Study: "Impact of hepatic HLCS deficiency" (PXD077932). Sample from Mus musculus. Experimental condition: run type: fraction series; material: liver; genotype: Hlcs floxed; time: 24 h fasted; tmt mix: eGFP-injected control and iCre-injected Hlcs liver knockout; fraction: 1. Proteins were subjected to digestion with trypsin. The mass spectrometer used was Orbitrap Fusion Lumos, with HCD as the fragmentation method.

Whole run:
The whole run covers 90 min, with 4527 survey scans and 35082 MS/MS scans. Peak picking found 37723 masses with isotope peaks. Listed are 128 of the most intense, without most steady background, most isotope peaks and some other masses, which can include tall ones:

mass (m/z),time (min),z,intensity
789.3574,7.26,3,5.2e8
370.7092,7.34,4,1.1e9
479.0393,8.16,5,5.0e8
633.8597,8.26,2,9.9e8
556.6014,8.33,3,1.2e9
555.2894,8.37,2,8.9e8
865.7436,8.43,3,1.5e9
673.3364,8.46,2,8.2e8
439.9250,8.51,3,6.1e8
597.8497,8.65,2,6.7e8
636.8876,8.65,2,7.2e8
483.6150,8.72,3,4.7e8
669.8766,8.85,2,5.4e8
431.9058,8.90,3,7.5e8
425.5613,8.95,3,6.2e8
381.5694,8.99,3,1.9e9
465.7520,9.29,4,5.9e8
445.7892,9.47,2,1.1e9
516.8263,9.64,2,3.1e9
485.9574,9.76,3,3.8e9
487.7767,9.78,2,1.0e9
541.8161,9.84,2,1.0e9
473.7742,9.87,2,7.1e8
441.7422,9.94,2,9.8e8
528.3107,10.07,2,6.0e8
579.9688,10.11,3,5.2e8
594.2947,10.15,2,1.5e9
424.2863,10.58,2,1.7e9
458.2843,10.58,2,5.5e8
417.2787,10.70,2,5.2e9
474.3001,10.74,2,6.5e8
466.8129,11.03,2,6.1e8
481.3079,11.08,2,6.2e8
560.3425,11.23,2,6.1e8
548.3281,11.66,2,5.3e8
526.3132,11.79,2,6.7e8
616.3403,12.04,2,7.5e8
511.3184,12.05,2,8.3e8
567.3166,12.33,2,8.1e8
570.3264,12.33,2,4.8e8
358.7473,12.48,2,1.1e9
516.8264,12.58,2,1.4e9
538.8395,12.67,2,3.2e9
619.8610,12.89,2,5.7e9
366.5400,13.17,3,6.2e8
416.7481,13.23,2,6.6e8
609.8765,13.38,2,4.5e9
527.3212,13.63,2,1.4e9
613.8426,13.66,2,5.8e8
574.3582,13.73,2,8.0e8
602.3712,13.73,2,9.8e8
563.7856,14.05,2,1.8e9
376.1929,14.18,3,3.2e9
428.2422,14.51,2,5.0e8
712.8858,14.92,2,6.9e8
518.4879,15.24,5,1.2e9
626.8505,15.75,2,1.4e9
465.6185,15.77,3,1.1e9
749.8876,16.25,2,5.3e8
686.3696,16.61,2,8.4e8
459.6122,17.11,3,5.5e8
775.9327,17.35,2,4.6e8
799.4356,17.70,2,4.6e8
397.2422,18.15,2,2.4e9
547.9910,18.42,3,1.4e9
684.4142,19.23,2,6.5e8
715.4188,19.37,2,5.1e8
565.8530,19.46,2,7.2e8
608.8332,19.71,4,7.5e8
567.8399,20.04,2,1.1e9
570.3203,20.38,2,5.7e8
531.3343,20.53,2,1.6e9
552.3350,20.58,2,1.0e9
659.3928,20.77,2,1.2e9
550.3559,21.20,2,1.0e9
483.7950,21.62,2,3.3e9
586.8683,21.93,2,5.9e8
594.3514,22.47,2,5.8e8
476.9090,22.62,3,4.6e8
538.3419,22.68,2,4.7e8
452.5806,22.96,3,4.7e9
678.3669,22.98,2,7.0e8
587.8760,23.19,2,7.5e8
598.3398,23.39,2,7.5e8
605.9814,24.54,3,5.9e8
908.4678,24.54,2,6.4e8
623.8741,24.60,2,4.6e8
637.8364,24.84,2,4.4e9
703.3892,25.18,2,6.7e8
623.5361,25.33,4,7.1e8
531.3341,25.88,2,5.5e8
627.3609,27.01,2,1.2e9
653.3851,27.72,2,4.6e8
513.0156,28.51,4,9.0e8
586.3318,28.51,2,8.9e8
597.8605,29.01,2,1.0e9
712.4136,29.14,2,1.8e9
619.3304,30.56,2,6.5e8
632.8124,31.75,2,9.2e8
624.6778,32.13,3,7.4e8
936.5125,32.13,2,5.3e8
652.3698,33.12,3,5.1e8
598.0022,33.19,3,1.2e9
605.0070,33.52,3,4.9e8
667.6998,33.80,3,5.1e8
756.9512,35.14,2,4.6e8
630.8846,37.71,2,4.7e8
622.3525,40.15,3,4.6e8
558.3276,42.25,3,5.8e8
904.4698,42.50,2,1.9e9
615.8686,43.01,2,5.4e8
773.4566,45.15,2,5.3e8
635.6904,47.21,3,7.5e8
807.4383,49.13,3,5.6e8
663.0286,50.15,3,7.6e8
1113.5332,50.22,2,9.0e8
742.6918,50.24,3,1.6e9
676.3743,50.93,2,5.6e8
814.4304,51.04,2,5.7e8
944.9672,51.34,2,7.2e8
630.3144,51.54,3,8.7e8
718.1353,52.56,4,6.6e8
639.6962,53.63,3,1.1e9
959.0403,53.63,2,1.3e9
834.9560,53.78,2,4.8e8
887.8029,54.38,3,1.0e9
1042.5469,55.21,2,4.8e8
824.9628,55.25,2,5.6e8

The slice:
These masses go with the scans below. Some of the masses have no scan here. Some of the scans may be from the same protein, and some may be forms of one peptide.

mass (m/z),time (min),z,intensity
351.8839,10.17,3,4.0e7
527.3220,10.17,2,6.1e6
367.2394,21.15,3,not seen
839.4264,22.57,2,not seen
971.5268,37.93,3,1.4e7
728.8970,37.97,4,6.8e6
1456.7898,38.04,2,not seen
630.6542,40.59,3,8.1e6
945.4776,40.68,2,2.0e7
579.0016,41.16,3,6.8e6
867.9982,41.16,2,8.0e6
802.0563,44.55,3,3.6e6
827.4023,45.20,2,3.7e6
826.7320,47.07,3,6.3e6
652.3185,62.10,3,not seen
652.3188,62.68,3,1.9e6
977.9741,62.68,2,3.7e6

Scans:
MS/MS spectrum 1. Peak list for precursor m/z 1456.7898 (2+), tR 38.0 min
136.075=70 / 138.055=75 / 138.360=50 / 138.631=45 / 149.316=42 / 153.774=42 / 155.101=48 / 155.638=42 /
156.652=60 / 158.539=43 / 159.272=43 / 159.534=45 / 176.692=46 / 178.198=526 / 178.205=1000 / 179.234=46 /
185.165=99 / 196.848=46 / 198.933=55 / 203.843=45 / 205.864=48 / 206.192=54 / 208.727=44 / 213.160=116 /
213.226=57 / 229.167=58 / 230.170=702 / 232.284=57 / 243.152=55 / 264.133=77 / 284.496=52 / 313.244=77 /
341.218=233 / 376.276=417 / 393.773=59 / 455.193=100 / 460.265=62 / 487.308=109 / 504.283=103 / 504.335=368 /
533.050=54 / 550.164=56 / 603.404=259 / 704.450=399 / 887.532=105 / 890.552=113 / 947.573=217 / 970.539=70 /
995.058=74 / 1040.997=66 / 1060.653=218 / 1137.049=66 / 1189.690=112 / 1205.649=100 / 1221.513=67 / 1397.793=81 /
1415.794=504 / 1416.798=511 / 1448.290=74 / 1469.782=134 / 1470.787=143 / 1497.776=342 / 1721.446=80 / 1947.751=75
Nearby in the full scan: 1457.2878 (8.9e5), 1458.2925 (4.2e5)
Fragment ions:
ion	m/z
y1 +K(+229.16)	376.276
y2 +Q	504.335
y3 +V	603.404
y4 +T	704.450
y6 +SV	890.552
y7 +G	947.573
y8 +L	1060.653
y9 +E	1189.690
y11 +PE	1415.794
y14(2+) +SEK(+229.16)	995.058
b2 +VL	213.160
b3 +Q	341.218
b4 +Y	504.283
b10	1497.776
y2-NH3	487.308
y11-H2O	1397.793
a2	185.165
a10	1469.782
int. QYY	455.193
imm Y	136.075
intact tag	230.170
y11+i	1416.798
a10+i	1470.787
Sequence: VLQYYQESEK(+229.16)PEELGSVTVQK(+229.16) (very high, 99%)
Protein: Mitochondrial carrier homolog 2 (Mtch2, Q791V5)

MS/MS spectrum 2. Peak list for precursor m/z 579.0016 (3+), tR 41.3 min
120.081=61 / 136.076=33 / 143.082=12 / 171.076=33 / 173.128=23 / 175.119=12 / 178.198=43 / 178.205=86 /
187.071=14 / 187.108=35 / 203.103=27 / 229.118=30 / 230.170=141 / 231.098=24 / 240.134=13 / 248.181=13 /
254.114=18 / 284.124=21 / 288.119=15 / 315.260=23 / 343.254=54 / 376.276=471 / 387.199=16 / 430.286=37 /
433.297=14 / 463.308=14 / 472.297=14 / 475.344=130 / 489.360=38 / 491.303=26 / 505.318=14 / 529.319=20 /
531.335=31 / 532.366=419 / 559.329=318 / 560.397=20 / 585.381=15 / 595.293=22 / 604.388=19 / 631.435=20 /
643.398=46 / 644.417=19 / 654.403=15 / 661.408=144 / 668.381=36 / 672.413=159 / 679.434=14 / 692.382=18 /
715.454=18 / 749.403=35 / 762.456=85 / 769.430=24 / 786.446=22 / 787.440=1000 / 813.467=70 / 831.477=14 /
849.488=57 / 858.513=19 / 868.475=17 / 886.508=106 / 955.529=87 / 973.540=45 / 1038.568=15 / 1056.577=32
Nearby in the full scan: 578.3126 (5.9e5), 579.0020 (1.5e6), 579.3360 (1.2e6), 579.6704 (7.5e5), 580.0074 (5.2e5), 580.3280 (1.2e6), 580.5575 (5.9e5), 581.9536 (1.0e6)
Fragment ions:
ion	m/z
y1 +K(+229.16)	376.276
y2 +V	475.344
y3 +G	532.366
y4 +E	661.408
y5 +T	762.456
y6 +S	849.488
b1 +(+229.16)-L	343.254
b2 +S	430.286
b3 +E	559.329
b4 +I	672.413
b5 +D	787.440
b6 +V	886.508
b7 +S	973.540
y4-H2O	643.398
y6-H2O	831.477
b4-H2O	654.403
b5-H2O	769.430
b7-H2O	955.529
b8-H2O	1056.577
a1	315.260
a3	531.335
a4	644.417
a6	858.513
int. EG	187.071
int. VS	187.108
int. TE-CO	203.103
int. ID	229.118
int. TE	231.098
int. TEG	288.119
intact tag	230.170
Sequence: (+229.16)-LSEIDVSTEGVK(+229.16) (very high, 99%)
Protein: EF-hand domain-containing protein D2 (Efhd2, Q9D8Y0)

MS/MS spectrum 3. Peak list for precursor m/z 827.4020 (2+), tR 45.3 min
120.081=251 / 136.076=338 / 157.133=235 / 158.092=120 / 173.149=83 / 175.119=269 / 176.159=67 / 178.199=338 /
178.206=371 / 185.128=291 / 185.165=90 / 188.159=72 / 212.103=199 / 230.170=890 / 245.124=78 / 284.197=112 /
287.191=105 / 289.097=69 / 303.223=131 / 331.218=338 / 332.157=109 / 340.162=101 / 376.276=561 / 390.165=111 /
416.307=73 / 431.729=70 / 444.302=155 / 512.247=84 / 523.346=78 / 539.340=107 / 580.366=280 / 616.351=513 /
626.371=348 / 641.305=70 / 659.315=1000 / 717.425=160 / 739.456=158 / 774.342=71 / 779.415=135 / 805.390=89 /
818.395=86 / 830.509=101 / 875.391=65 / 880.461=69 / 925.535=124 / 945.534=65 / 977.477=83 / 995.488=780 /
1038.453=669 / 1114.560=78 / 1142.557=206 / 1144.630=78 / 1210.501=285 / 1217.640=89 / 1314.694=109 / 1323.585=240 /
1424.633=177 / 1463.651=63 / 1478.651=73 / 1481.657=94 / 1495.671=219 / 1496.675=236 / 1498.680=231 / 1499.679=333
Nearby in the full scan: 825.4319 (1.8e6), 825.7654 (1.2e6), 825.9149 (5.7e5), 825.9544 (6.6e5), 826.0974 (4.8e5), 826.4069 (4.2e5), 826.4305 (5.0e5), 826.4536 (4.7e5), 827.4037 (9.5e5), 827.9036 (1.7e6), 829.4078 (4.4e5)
Fragment ions:
ion	m/z
y1 +R	175.119
y4 +YSS	512.247
y5 +F	659.315
y6 +D	774.342
y7 +T	875.391
y8 +Y	1038.453
y10 +GD	1210.501
y11 +I	1323.585
b1 +(+229.16)-T	331.218
b2 +I	444.302
b4 +GD	616.351
b5 +Y	779.415
b6 +T	880.461
b7 +D	995.488
b8 +F	1142.557
y1-NH3	158.092
y2-NH3	245.124
y3-NH3	332.157
y5-H2O	641.305
b7-H2O	977.477
a1	303.223
a2	416.307
a8	1114.560
parent-H2O(2+)	818.395
imm F	120.081
imm Y	136.076
intact tag	230.170
Sequence: (+229.16)-TIGDYTDFYSSR (very high, 99%)
Protein: Fumarylacetoacetase (Fah, P35505)

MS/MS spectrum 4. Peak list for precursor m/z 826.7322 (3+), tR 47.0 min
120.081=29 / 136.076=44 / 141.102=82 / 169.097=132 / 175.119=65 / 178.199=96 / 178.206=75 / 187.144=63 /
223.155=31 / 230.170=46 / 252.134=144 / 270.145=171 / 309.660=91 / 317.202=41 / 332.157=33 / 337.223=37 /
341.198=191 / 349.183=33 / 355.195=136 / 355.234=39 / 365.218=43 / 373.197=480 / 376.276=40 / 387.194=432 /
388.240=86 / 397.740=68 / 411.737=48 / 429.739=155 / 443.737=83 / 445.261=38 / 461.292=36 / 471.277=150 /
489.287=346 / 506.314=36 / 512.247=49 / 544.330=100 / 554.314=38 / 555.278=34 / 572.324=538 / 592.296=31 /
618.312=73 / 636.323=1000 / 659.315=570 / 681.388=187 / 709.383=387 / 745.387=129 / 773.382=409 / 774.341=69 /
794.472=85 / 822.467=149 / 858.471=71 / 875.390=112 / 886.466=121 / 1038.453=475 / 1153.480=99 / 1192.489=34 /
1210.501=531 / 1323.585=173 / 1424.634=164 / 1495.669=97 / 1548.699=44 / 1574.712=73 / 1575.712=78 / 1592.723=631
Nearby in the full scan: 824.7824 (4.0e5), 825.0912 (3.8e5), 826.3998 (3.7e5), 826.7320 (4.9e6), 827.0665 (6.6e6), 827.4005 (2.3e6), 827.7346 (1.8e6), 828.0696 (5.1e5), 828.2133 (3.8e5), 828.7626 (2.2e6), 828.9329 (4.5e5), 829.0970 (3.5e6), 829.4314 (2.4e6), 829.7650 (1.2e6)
Compared with scan 3, the neutral mass is about 824.39 Da heavier. Recurring here: that scan's y1, y4, y5, y6, y7, y8, y10 and y11.
Fragment ions:
ion	m/z
y1 +R	175.119
y3 +SS	349.183
y4 +Y	512.247
y5 +F	659.315
y6 +D	774.341
y7 +T	875.390
y8 +Y	1038.453
y9 +D	1153.480
y10 +G	1210.501
y11 +I	1323.585
y12 +T	1424.634
y13 +A	1495.669
y14 +P	1592.723
b1 +(+229.16)-S	317.202
b2 +A	388.240
b3 +T	489.287
b4 +M(+15.99)	636.323
b5 +H	773.382
b5(2+)	387.194
b6 +L	886.466
b6(2+)	443.737
y3-NH3	332.157
y10-H2O	1192.489
y14-H2O	1574.712
b3-H2O	471.277
b4-CH4SO	572.324
b4-H2O	618.312
b5-CH4SO	709.383
b6-CH4SO	822.467
a3	461.292
a5	745.387
a6	858.471
int. PA-CO	141.102
int. PA	169.097
int. PAT-H2O	252.134
int. PAT	270.145
int. PATIGD	555.278
imm F	120.081
imm Y	136.076
intact tag	230.170
y14-H2O+i	1575.712
Sequence: (+229.16)-SATM(+15.99)HLPATIGDYTDFYSSR (very high, 99%)
Protein: Fumarylacetoacetase (Fah, P35505)

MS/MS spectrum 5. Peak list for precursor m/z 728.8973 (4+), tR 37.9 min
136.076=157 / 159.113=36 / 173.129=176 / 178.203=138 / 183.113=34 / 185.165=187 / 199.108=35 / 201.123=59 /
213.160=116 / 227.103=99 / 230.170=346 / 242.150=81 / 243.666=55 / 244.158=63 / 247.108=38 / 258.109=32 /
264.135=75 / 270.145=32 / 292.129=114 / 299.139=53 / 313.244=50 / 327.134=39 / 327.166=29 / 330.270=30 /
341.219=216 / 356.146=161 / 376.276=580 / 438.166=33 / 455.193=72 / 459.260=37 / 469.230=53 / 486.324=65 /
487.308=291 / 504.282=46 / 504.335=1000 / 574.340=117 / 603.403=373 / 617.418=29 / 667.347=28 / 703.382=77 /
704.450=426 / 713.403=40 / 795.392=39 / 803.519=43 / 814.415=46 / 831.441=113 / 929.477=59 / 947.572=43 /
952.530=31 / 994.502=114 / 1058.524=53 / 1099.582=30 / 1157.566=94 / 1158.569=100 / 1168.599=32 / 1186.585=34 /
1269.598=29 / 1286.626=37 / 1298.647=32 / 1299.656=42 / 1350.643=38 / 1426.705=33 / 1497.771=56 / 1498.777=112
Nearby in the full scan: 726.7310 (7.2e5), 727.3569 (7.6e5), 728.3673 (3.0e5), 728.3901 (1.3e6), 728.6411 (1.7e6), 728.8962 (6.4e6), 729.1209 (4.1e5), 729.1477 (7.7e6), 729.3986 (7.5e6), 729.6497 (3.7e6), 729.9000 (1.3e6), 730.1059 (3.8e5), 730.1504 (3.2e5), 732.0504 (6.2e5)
Same neutral mass as scan 1, in a different charge state and at about the same time. Recurring here: that scan's b3, b4, b10, y1, y2, y3, y4 and y7.
Fragment ions:
ion	m/z
y1 +K(+229.16)	376.276
y2 +Q	504.335
y3 +V	603.403
y4 +T	704.450
y5 +V	803.519
y7 +GS	947.572
b2 +VL	213.160
b3 +Q	341.219
b4 +Y	504.282
b5 +Y	667.347
b10	1497.771
y2-H2O	486.324
y2-NH3	487.308
y2-NH3(2+)	244.158
a2	185.165
int. VT-CO	173.129
int. VT-H2O	183.113
int. PE-CO	199.108
int. VT	201.123
int. PE	227.103
int. LQ	242.150
int. QE	258.109
int. QY-CO	264.135
int. QY	292.129
int. YY-CO	299.139
int. YY	327.134
int. PEE	356.146
int. QYY	455.193
int. PEEL	469.230
int. SEK(+229.16)	574.340
int. ESEK(+229.16)	703.382
int. EK(+229.16)PE	713.403
imm Y	136.076
intact tag	230.170
Sequence: VLQYYQESEK(+229.16)PEELGSVTVQK(+229.16) (very high, 99%)
Protein: Mitochondrial carrier homolog 2 (Mtch2, Q791V5)

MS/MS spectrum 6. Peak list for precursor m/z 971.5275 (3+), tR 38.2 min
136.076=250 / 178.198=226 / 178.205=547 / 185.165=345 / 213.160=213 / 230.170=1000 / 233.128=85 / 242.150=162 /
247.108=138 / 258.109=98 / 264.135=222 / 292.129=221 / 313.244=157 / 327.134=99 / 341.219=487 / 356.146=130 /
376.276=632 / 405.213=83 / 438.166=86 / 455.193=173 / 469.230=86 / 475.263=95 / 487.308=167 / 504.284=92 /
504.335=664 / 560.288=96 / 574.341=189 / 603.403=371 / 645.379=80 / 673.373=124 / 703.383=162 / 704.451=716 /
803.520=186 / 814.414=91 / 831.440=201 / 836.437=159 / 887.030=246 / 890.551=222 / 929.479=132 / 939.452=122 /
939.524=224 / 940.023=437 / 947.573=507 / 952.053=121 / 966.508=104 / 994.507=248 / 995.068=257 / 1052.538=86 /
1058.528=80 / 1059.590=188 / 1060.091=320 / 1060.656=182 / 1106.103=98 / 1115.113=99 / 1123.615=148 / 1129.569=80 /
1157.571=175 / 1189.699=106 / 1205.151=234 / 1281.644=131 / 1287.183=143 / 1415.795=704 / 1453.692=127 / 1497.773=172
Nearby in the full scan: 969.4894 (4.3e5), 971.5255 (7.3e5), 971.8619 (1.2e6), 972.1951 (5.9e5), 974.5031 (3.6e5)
The same neutral mass as scan 5, in a different charge state and at about the same time. Shared peaks include that scan's b4, b10, y1, y2, y3, y4, y5 and y7.
Fragment ions:
ion	m/z
y1 +K(+229.16)	376.276
y2 +Q	504.335
y3 +V	603.403
y4 +T	704.451
y5 +V	803.520
y6 +S	890.551
y7 +G	947.573
y8 +L	1060.656
y9 +E	1189.699
y11 +PE	1415.795
y12(2+) +K(+229.16)	887.030
y14(2+) +SE	995.068
y15(2+) +E	1059.590
y16(2+) +Q	1123.615
y17(2+) +Y	1205.151
b2 +VL	213.160
b3 +Q	341.219
b4 +Y	504.284
b10	1497.773
y2-NH3	487.308
y16-NH3(2+)	1115.113
a2	185.165
int. LQ	242.150
int. QE	258.109
int. QY-CO	264.135
int. QY	292.129
int. YY	327.134
int. PEE	356.146
int. LQY	405.213
int. QYY	455.193
int. PEEL	469.230
int. SEK(+229.16)	574.341
int. ESEK(+229.16)	703.383
imm Y	136.076
intact tag	230.170
y15(2+)+i	1060.091
Sequence: VLQYYQESEK(+229.16)PEELGSVTVQK(+229.16) (very high, 99%)
Protein: Mitochondrial carrier homolog 2 (Mtch2, Q791V5)

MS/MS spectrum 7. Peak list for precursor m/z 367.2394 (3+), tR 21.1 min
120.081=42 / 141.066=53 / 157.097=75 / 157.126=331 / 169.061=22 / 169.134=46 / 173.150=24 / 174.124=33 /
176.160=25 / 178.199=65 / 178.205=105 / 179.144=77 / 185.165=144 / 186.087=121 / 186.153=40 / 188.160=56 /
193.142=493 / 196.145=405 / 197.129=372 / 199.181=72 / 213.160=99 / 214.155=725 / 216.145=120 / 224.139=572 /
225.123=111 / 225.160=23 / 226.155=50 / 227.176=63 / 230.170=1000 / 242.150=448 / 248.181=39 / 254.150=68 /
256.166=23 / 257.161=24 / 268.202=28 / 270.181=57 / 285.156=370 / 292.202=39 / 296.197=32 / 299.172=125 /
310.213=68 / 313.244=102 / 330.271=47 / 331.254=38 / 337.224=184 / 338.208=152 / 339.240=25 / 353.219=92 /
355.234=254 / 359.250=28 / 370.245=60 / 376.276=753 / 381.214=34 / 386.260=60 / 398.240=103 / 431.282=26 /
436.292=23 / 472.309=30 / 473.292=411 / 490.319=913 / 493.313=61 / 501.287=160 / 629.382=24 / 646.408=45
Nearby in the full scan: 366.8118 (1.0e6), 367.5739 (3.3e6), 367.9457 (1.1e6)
Fragment ions:
ion	m/z
y1 +K(+229.16)	376.276
y2 +N	490.319
y4 +GV	646.408
b2 +QL	242.150
b3 +I	355.234
y1-NH3	359.250
y2-H2O	472.309
y2-NH3	473.292
y4-NH3	629.382
b2-H2O	224.139
b2-NH3	225.123
b3-H2O	337.224
b3-NH3	338.208
b4-H2O	436.292
b5-H2O	493.313
a2	214.155
int. VG	157.097
int. IV-CO	185.165
int. LI-CO	199.181
int. IV	213.160
int. LI	227.176
int. VGV	256.166
int. IVG	270.181
intact tag	230.170
Sequence: QLIVGVNK(+229.16) (moderate, 80%); QILVGVNK(+229.16) (very low, 15%)
Protein: Elongation factor 1-alpha 1 (Eef1a1, P10126) (or a close relative)

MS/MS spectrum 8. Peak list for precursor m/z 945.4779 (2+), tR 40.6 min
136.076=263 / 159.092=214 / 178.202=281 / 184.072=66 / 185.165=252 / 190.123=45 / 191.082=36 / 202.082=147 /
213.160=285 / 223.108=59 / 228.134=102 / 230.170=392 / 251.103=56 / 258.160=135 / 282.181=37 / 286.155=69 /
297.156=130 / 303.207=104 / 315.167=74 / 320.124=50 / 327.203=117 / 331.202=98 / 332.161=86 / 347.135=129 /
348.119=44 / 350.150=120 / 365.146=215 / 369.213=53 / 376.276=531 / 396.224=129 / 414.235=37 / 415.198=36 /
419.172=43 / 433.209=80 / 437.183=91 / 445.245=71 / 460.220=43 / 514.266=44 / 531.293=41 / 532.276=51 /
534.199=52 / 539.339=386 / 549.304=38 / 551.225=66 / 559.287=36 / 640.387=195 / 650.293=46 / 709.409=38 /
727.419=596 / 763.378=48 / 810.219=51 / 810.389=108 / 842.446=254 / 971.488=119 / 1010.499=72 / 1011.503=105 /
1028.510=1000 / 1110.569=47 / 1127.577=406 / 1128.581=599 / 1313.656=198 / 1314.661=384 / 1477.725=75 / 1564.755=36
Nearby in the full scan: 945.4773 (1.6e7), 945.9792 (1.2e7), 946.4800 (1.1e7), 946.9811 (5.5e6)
Fragment ions:
ion	m/z
y1 +K(+229.16)	376.276
y2 +Y	539.339
y3 +T	640.387
y4 +S	727.419
y5 +D	842.446
y6 +E	971.488
y7 +G	1028.510
y8 +V	1127.577
y9 +W	1313.656
b2 +VL	213.160
b3 +N	327.203
b4 +S	414.235
b6 +YW	763.378
y4-H2O	709.409
y7-H2O	1010.499
b4-H2O	396.224
b5-H2O	559.287
a2	185.165
int. NS-H2O	184.072
int. NS	202.082
int. SY-CO	223.108
int. LN	228.134
int. SY	251.103
int. WV-CO	258.160
int. WV	286.155
int. LNS-H2O	297.156
int. LNS	315.167
int. NSY-H2O	347.135
int. YW	350.150
int. NSY	365.146
int. SYW-H2O	419.172
int. SYW	437.183
int. NSYW	551.225
imm Y	136.076
imm W	159.092
intact tag	230.170
Sequence: VLNSYWVGEDSTYK(+229.16) (very high, 99%)
Protein: Large ribosomal subunit protein eL15 (Rpl15, Q9CZM2)

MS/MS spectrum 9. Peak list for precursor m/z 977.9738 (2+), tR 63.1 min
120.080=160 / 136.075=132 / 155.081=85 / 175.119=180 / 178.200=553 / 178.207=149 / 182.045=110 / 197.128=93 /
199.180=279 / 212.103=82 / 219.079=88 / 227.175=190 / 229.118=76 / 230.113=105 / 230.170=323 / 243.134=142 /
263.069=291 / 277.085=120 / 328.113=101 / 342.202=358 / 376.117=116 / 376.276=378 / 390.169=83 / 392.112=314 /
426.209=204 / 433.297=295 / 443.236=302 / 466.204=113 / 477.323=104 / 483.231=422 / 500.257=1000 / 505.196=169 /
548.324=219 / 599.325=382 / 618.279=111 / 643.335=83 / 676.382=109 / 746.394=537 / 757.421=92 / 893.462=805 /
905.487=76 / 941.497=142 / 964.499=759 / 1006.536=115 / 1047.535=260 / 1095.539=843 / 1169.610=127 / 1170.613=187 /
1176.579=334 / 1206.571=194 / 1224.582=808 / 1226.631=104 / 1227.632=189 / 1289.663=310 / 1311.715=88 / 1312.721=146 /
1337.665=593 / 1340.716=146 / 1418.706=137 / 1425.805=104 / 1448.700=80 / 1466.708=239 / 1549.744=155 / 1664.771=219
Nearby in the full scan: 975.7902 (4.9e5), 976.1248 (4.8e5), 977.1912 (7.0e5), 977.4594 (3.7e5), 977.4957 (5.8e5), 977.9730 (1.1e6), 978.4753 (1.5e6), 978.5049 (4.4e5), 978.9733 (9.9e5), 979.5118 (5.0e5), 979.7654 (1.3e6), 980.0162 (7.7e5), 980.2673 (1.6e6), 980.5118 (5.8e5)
Fragment ions:
ion	m/z
y1 +R	175.119
y4 +PGN	443.236
y5 +G	500.257
y6 +V	599.325
y7 +F	746.394
y8 +F	893.462
y9 +A	964.499
y10 +M	1095.539
y11 +E	1224.582
y12 +L	1337.665
y13 +E	1466.708
b2 +LL	227.175
b3 +D	342.202
b5 +M(+15.99)E	618.279
y4-NH3	426.209
y5-NH3	483.231
y11-H2O	1206.571
y13-H2O	1448.700
y14-CH4SO	1549.744
y15-CH4SO	1664.771
a2	199.180
int. GP	155.081
int. GPG	212.103
int. LD	229.118
int. EL	243.134
int. DM(+15.99)	263.069
int. M(+15.99)E	277.085
int. M(+15.99)EL	390.169
int. DM(+15.99)E	392.112
int. LDM(+15.99)E	505.196
imm F	120.080
Sequence: LLDM(+15.99)ELEMAFFVGPGNR (very high, 99%)
Protein: Fumarylacetoacetase (Fah, P35505)

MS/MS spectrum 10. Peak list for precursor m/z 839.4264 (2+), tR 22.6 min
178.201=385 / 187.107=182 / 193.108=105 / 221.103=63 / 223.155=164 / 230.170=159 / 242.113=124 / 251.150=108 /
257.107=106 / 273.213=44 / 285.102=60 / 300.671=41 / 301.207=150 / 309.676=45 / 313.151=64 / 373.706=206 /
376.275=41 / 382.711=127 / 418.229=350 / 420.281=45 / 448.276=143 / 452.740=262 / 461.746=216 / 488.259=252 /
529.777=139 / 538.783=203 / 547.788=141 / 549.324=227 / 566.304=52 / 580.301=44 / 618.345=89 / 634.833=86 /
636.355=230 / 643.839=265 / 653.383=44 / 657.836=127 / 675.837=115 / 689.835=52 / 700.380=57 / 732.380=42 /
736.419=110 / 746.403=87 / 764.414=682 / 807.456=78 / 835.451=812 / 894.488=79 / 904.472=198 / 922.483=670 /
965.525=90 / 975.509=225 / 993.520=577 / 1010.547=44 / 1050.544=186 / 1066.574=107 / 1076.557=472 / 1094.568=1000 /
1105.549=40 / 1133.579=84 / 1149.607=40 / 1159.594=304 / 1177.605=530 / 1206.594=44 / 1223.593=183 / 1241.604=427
Fragment ions:
ion	m/z
y2 +PA	187.107
b1 +(+229.16)-A	301.207
b2 +F	448.276
b3 +T	549.324
b4 +S	636.355
b5 +Q	764.414
b6 +A	835.451
b7 +S	922.483
b8 +A	993.520
b9 +T	1094.568
b10 +M(+15.99)	1241.604
b11(2+) +H	689.835
b4-H2O	618.345
b5-H2O	746.403
b7-H2O	904.472
b8-H2O	975.509
b9-H2O	1076.557
b10-CH4SO	1177.605
b10-H2O	1223.593
a1	273.213
a2	420.281
a5	736.419
a6	807.456
a7	894.488
a8	965.525
a9	1066.574
int. HL-CO	223.155
int. HL	251.150
int. M(+15.99)H-CO	257.107
int. M(+15.99)H	285.102
intact tag	230.170
Sequence: (+229.16)-AFTSQASATM(+15.99)HLPA (very high, 99%)
Protein: Fumarylacetoacetase (Fah, P35505)

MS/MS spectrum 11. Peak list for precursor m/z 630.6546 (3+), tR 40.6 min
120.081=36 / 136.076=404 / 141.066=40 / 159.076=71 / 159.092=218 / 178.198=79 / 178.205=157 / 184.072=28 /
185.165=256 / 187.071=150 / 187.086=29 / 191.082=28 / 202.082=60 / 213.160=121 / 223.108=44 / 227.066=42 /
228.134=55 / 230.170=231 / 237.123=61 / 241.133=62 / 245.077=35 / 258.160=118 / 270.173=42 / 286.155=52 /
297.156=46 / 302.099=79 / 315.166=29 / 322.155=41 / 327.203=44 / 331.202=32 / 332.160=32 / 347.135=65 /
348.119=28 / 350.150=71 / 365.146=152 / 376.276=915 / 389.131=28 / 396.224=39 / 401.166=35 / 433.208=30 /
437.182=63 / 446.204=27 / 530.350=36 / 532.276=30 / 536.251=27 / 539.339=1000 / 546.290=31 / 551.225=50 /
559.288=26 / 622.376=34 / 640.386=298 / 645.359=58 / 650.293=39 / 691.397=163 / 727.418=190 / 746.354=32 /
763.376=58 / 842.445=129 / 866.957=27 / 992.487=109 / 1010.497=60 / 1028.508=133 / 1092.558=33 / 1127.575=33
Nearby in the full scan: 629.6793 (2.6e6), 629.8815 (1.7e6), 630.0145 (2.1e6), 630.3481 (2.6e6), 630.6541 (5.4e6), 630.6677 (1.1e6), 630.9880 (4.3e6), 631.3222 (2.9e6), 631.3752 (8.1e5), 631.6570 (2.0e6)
Same neutral mass as scan 8, at another charge and at about the same time. Recurring here: that scan's b6, y1, y2, y3, y4, y5, y7 and y8.
Fragment ions:
ion	m/z
y1 +K(+229.16)	376.276
y2 +Y	539.339
y2(2+)	270.173
y3 +T	640.386
y4 +S	727.418
y5 +D	842.445
y7 +GE	1028.508
y8 +V	1127.575
b2 +VL	213.160
b3 +N	327.203
b6 +SYW	763.376
y3-H2O	622.376
y7-H2O	1010.497
b4-H2O	396.224
b5-H2O	559.288
b6-NH3	746.354
a2	185.165
int. GE-CO	159.076
int. NS-H2O	184.072
int. GE	187.071
int. NS	202.082
int. ED-H2O	227.066
int. LN	228.134
int. ED	245.077
int. WV-CO	258.160
int. WV	286.155
int. LNS-H2O	297.156
int. GED	302.099
int. LNS	315.166
int. YW-CO	322.155
int. NSY-H2O	347.135
int. YW	350.150
int. NSY	365.146
int. GEDS	389.131
int. VGED	401.166
int. SYW	437.182
int. SYWV	536.251
int. NSYW	551.225
imm Y	136.076
imm W	159.092
intact tag	230.170
Sequence: VLNSYWVGEDSTYK(+229.16) (very high, 99%)
Protein: Large ribosomal subunit protein eL15 (Rpl15, Q9CZM2)

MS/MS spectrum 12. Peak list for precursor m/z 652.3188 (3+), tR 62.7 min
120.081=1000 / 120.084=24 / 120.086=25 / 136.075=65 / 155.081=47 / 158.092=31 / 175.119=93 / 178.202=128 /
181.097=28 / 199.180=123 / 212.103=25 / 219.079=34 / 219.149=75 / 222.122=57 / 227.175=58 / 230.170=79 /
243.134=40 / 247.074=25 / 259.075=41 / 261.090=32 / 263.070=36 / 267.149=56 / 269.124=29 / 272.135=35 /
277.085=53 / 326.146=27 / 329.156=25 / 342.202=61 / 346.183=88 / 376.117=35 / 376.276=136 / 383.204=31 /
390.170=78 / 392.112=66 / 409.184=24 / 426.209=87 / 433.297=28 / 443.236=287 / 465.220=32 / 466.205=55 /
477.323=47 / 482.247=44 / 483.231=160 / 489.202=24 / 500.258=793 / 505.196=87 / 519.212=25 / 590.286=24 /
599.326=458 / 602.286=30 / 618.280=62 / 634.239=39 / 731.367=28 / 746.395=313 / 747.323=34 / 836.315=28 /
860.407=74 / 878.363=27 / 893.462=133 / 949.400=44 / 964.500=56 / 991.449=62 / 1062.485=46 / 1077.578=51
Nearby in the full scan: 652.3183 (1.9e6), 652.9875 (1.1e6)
The same neutral mass as scan 9, in a different charge state and at about the same time. Shared peaks include that scan's b5, y1, y4, y5, y6, y7, y8 and y9.
Fragment ions:
ion	m/z
y1 +R	175.119
y3 +GN	346.183
y4 +P	443.236
y4(2+)	222.122
y5 +G	500.258
y6 +V	599.326
y7 +F	746.395
y8 +F	893.462
y9 +A	964.500
b2 +LL	227.175
b3 +D	342.202
b5 +M(+15.99)E	618.280
b6 +L	731.367
b7 +E	860.407
b8 +M	991.449
b9 +A	1062.485
y1-NH3	158.092
y2-NH3	272.135
y3-NH3	329.156
y4-NH3	426.209
y5-NH3	483.231
a2	199.180
a5	590.286
int. GP	155.081
int. GPG	212.103
int. EL	243.134
int. M(+15.99)E-H2O	259.075
int. EM	261.090
int. DM(+15.99)	263.070
int. PGN	269.124
int. M(+15.99)E	277.085
int. GPGN	326.146
int. M(+15.99)EL	390.170
int. DM(+15.99)E	392.112
int. LDM(+15.99)E	505.196
int. M(+15.99)ELE	519.212
imm F	120.081
Sequence: LLDM(+15.99)ELEMAFFVGPGNR (very high, 98%)
Protein: Fumarylacetoacetase (Fah, P35505)

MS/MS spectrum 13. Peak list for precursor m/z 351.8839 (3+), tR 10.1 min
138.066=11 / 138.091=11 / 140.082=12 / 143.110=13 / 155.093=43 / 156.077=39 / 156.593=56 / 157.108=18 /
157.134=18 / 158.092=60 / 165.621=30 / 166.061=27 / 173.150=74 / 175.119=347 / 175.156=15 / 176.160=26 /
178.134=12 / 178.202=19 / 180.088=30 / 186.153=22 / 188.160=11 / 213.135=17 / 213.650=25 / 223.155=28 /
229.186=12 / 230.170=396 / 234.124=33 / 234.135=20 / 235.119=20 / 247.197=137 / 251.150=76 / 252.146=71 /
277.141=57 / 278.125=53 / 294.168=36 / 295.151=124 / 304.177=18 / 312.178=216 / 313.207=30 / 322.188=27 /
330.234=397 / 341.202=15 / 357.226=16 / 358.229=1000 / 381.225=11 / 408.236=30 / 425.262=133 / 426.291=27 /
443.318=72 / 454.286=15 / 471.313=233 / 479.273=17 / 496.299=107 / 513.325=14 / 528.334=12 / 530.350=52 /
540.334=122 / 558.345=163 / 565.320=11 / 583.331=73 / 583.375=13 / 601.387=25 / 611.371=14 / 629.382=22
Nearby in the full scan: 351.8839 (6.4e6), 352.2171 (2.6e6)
Fragment ions:
ion	m/z
y1 +R	175.119
y2 +H	312.178
y2(2+)	156.593
y3 +L	425.262
y3(2+)	213.135
y4 +A	496.299
y5 +S	583.331
b1 +(+229.16)-Q	358.229
b2 +L	471.313
b3 +S	558.345
b4 +A	629.382
y1-H2O	157.108
y1-NH3	158.092
y2-H2O	294.168
y2-NH3	295.151
y3-NH3	408.236
y4-NH3	479.273
y5-H2O	565.320
b2-NH3	454.286
b3-H2O	540.334
b4-H2O	611.371
a1	330.234
a2	443.318
a3	530.350
a4	601.387
int. LH-CO	223.155
int. LH	251.150
int. ALH	322.188
intact tag	230.170
Sequence: (+229.16)-QLSALHR (very high, 99%)
Protein: Large ribosomal subunit protein eL15 (Rpl15, Q9CZM2)

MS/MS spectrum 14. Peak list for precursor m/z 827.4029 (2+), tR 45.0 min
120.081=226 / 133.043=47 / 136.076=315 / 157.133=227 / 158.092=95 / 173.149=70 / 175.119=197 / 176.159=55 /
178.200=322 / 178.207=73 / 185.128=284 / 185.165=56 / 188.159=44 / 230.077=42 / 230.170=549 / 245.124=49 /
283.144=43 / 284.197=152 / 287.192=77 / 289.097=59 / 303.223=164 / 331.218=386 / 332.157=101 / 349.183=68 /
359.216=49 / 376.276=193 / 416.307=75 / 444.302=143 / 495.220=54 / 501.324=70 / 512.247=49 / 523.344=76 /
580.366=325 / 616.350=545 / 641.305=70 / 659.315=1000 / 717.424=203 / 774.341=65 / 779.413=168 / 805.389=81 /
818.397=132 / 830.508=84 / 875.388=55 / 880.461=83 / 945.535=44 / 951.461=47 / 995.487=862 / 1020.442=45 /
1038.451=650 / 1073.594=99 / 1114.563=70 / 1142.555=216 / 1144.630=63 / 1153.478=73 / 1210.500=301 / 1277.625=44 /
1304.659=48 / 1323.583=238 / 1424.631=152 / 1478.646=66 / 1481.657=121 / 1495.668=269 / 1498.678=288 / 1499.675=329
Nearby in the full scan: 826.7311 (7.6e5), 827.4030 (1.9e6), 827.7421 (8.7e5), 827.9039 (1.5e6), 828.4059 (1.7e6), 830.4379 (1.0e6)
The same precursor as scan 3 and at about the same time. Shared peaks include that scan's y1, y4, y5, y6, y7, y8, y10 and y11.
Fragment ions:
ion	m/z
y1 +R	175.119
y3 +SS	349.183
y4 +Y	512.247
y5 +F	659.315
y6 +D	774.341
y7 +T	875.388
y8 +Y	1038.451
y9 +D	1153.478
y10 +G	1210.500
y11 +I	1323.583
b1 +(+229.16)-T	331.218
b2 +I	444.302
b3 +G	501.324
b4 +D	616.350
b5 +Y	779.413
b6 +T	880.461
b7 +D	995.487
b8 +F	1142.555
y1-NH3	158.092
y2-NH3	245.124
y3-NH3	332.157
y4-NH3	495.220
y5-H2O	641.305
y8-H2O	1020.442
a1	303.223
a2	416.307
a8	1114.563
parent-H2O(2+)	818.397
imm F	120.081
imm Y	136.076
intact tag	230.170
Sequence: (+229.16)-TIGDYTDFYSSR (very high, 99%)
Protein: Fumarylacetoacetase (Fah, P35505)

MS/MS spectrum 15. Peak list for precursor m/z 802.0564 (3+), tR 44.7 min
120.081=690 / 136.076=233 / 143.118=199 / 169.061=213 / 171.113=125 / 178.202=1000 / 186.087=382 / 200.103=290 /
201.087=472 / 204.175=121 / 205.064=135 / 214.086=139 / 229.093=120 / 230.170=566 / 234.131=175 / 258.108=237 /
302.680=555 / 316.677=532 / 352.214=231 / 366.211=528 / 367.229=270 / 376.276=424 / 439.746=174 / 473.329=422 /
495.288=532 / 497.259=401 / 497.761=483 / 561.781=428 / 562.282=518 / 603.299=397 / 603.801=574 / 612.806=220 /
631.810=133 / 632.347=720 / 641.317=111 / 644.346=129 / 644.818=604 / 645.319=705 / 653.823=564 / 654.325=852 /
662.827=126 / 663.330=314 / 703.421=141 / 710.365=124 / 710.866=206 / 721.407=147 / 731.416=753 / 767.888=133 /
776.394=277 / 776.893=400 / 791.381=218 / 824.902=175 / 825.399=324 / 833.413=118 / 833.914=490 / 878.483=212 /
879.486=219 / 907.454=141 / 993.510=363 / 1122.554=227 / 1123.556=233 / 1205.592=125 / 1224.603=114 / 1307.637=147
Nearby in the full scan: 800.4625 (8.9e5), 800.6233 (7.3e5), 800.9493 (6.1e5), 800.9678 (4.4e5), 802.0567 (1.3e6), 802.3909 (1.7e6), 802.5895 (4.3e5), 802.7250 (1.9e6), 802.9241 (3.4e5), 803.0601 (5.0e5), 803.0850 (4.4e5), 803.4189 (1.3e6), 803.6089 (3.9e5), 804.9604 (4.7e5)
Fragment ions:
ion	m/z
b1 +(+229.16)-H	367.229
b2 +Q	495.288
b3 +H	632.347
b3(2+)	316.677
b4 +V	731.416
b4(2+)	366.211
b5 +F	878.483
b5(2+)	439.746
b6 +D	993.510
b6(2+)	497.259
b7 +E	1122.554
b7(2+)	561.781
b9(2+) +TT	662.827
b11(2+) +LN	776.394
b12(2+) +N	833.413
y2-H2O	200.103
y2-NH3	201.087
y3-NH3	258.108
b8-H2O	1205.592
b8-H2O(2+)	603.299
b9-H2O(2+)	653.823
b10-H2O(2+)	710.365
b12-NH3(2+)	824.902
a4	703.421
int. GL-CO	143.118
int. GL	171.113
int. GQ	186.087
int. M(+15.99)G	205.064
int. NN	229.093
imm F	120.081
intact tag	230.170
b6(2+)+i	497.761
b7(2+)+i	562.282
b8-H2O(2+)+i	603.801
b9-H2O(2+)+i	654.325
b10-H2O(2+)+i	710.866
b11(2+)+i	776.893
b12-NH3(2+)+i	825.399
b5+i	879.486
b7+i	1123.556
Sequence: (+229.16)-HQHVFDETTLNNFM(+15.99)GLGQA (very high, 99%)
Protein: Fumarylacetoacetase (Fah, P35505)

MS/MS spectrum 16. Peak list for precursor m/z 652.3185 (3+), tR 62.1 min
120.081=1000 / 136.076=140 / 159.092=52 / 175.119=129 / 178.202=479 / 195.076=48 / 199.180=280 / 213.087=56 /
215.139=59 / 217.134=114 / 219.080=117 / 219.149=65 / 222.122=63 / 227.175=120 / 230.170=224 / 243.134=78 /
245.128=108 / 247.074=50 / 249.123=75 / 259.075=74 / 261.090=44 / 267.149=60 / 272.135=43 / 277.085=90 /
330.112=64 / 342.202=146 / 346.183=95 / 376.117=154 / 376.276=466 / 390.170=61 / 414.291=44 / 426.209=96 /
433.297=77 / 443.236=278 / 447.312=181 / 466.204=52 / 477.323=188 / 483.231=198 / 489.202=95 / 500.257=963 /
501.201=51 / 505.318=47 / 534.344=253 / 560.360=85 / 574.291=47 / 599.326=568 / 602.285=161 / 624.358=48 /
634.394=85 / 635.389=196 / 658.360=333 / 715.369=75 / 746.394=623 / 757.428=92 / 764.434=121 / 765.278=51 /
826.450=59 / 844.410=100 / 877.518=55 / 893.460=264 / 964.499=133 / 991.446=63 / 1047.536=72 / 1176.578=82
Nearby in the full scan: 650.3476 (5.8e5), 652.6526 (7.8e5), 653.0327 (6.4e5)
Same neutral mass as scan 9, in a different charge state. A modification may sit on another residue here, which would move the fragments between the two sites. Shared peaks include that scan's b3, y1, y4, y5, y6, y7, y8 and y9.
Fragment ions:
ion	m/z
y1 +R	175.119
y3 +GN	346.183
y4 +P	443.236
y4(2+)	222.122
y5 +G	500.257
y6 +V	599.326
y7 +F	746.394
y8 +F	893.460
y9 +A	964.499
b2 +LL	227.175
b3 +D	342.202
b5 +ME	602.285
b6 +L	715.369
b7 +E	844.410
b8 +M(+15.99)	991.446
y2-NH3	272.135
y4-NH3	426.209
y5-NH3	483.231
y10-CH4SO	1047.536
y11-CH4SO	1176.578
a2	199.180
a5	574.291
int. EL-CO	215.139
int. M(+15.99)A	219.080
int. EL	243.134
int. DM	247.074
int. EM(+15.99)-H2O	259.075
int. ME	261.090
int. EM(+15.99)	277.085
int. DME	376.117
int. LEM(+15.99)	390.170
int. LDME	489.202
imm F	120.081
Sequence: LLDMELEM(+15.99)AFFVGPGNR (very high, 99%)
Protein: Fumarylacetoacetase (Fah, P35505)

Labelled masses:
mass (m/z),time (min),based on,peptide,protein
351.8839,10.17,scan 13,(+229.16)-QLSALHR,Rpl15
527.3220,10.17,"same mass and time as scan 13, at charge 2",(+229.16)-QLSALHR,Rpl15
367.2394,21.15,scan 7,QLIVGVNK(+229.16) (I or L uncertain),Eef1a1 (or a close relative)
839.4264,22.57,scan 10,(+229.16)-AFTSQASATM(+15.99)HLPA,Fah
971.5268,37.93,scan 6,VLQYYQESEK(+229.16)PEELGSVTVQK(+229.16),Mtch2
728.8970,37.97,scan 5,VLQYYQESEK(+229.16)PEELGSVTVQK(+229.16),Mtch2
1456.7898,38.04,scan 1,VLQYYQESEK(+229.16)PEELGSVTVQK(+229.16),Mtch2
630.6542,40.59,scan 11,VLNSYWVGEDSTYK(+229.16),Rpl15
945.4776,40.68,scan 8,VLNSYWVGEDSTYK(+229.16),Rpl15
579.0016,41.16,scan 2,(+229.16)-LSEIDVSTEGVK(+229.16),Efhd2
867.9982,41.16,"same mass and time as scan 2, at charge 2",(+229.16)-LSEIDVSTEGVK(+229.16),Efhd2
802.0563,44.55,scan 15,(+229.16)-HQHVFDETTLNNFM(+15.99)GLGQA,Fah
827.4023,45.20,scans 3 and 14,(+229.16)-TIGDYTDFYSSR,Fah
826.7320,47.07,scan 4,(+229.16)-SATM(+15.99)HLPATIGDYTDFYSSR,Fah
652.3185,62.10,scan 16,LLDMELEM(+15.99)AFFVGPGNR,Fah
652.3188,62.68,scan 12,LLDM(+15.99)ELEMAFFVGPGNR,Fah
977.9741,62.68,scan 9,LLDM(+15.99)ELEMAFFVGPGNR,Fah

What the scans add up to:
- Scans 3, 4, 9, 10, 12, 14, 15 and 16: 5 peptides of Fumarylacetoacetase (Fah, P35505). These scans cover residues 58-76, 106-131 and 195-211 of its 419 residues.
- Scans 8, 11 and 13: 2 peptides of Large ribosomal subunit protein eL15 (Rpl15, Q9CZM2). These scans cover residues 32-38 and 115-128 of its 204 residues.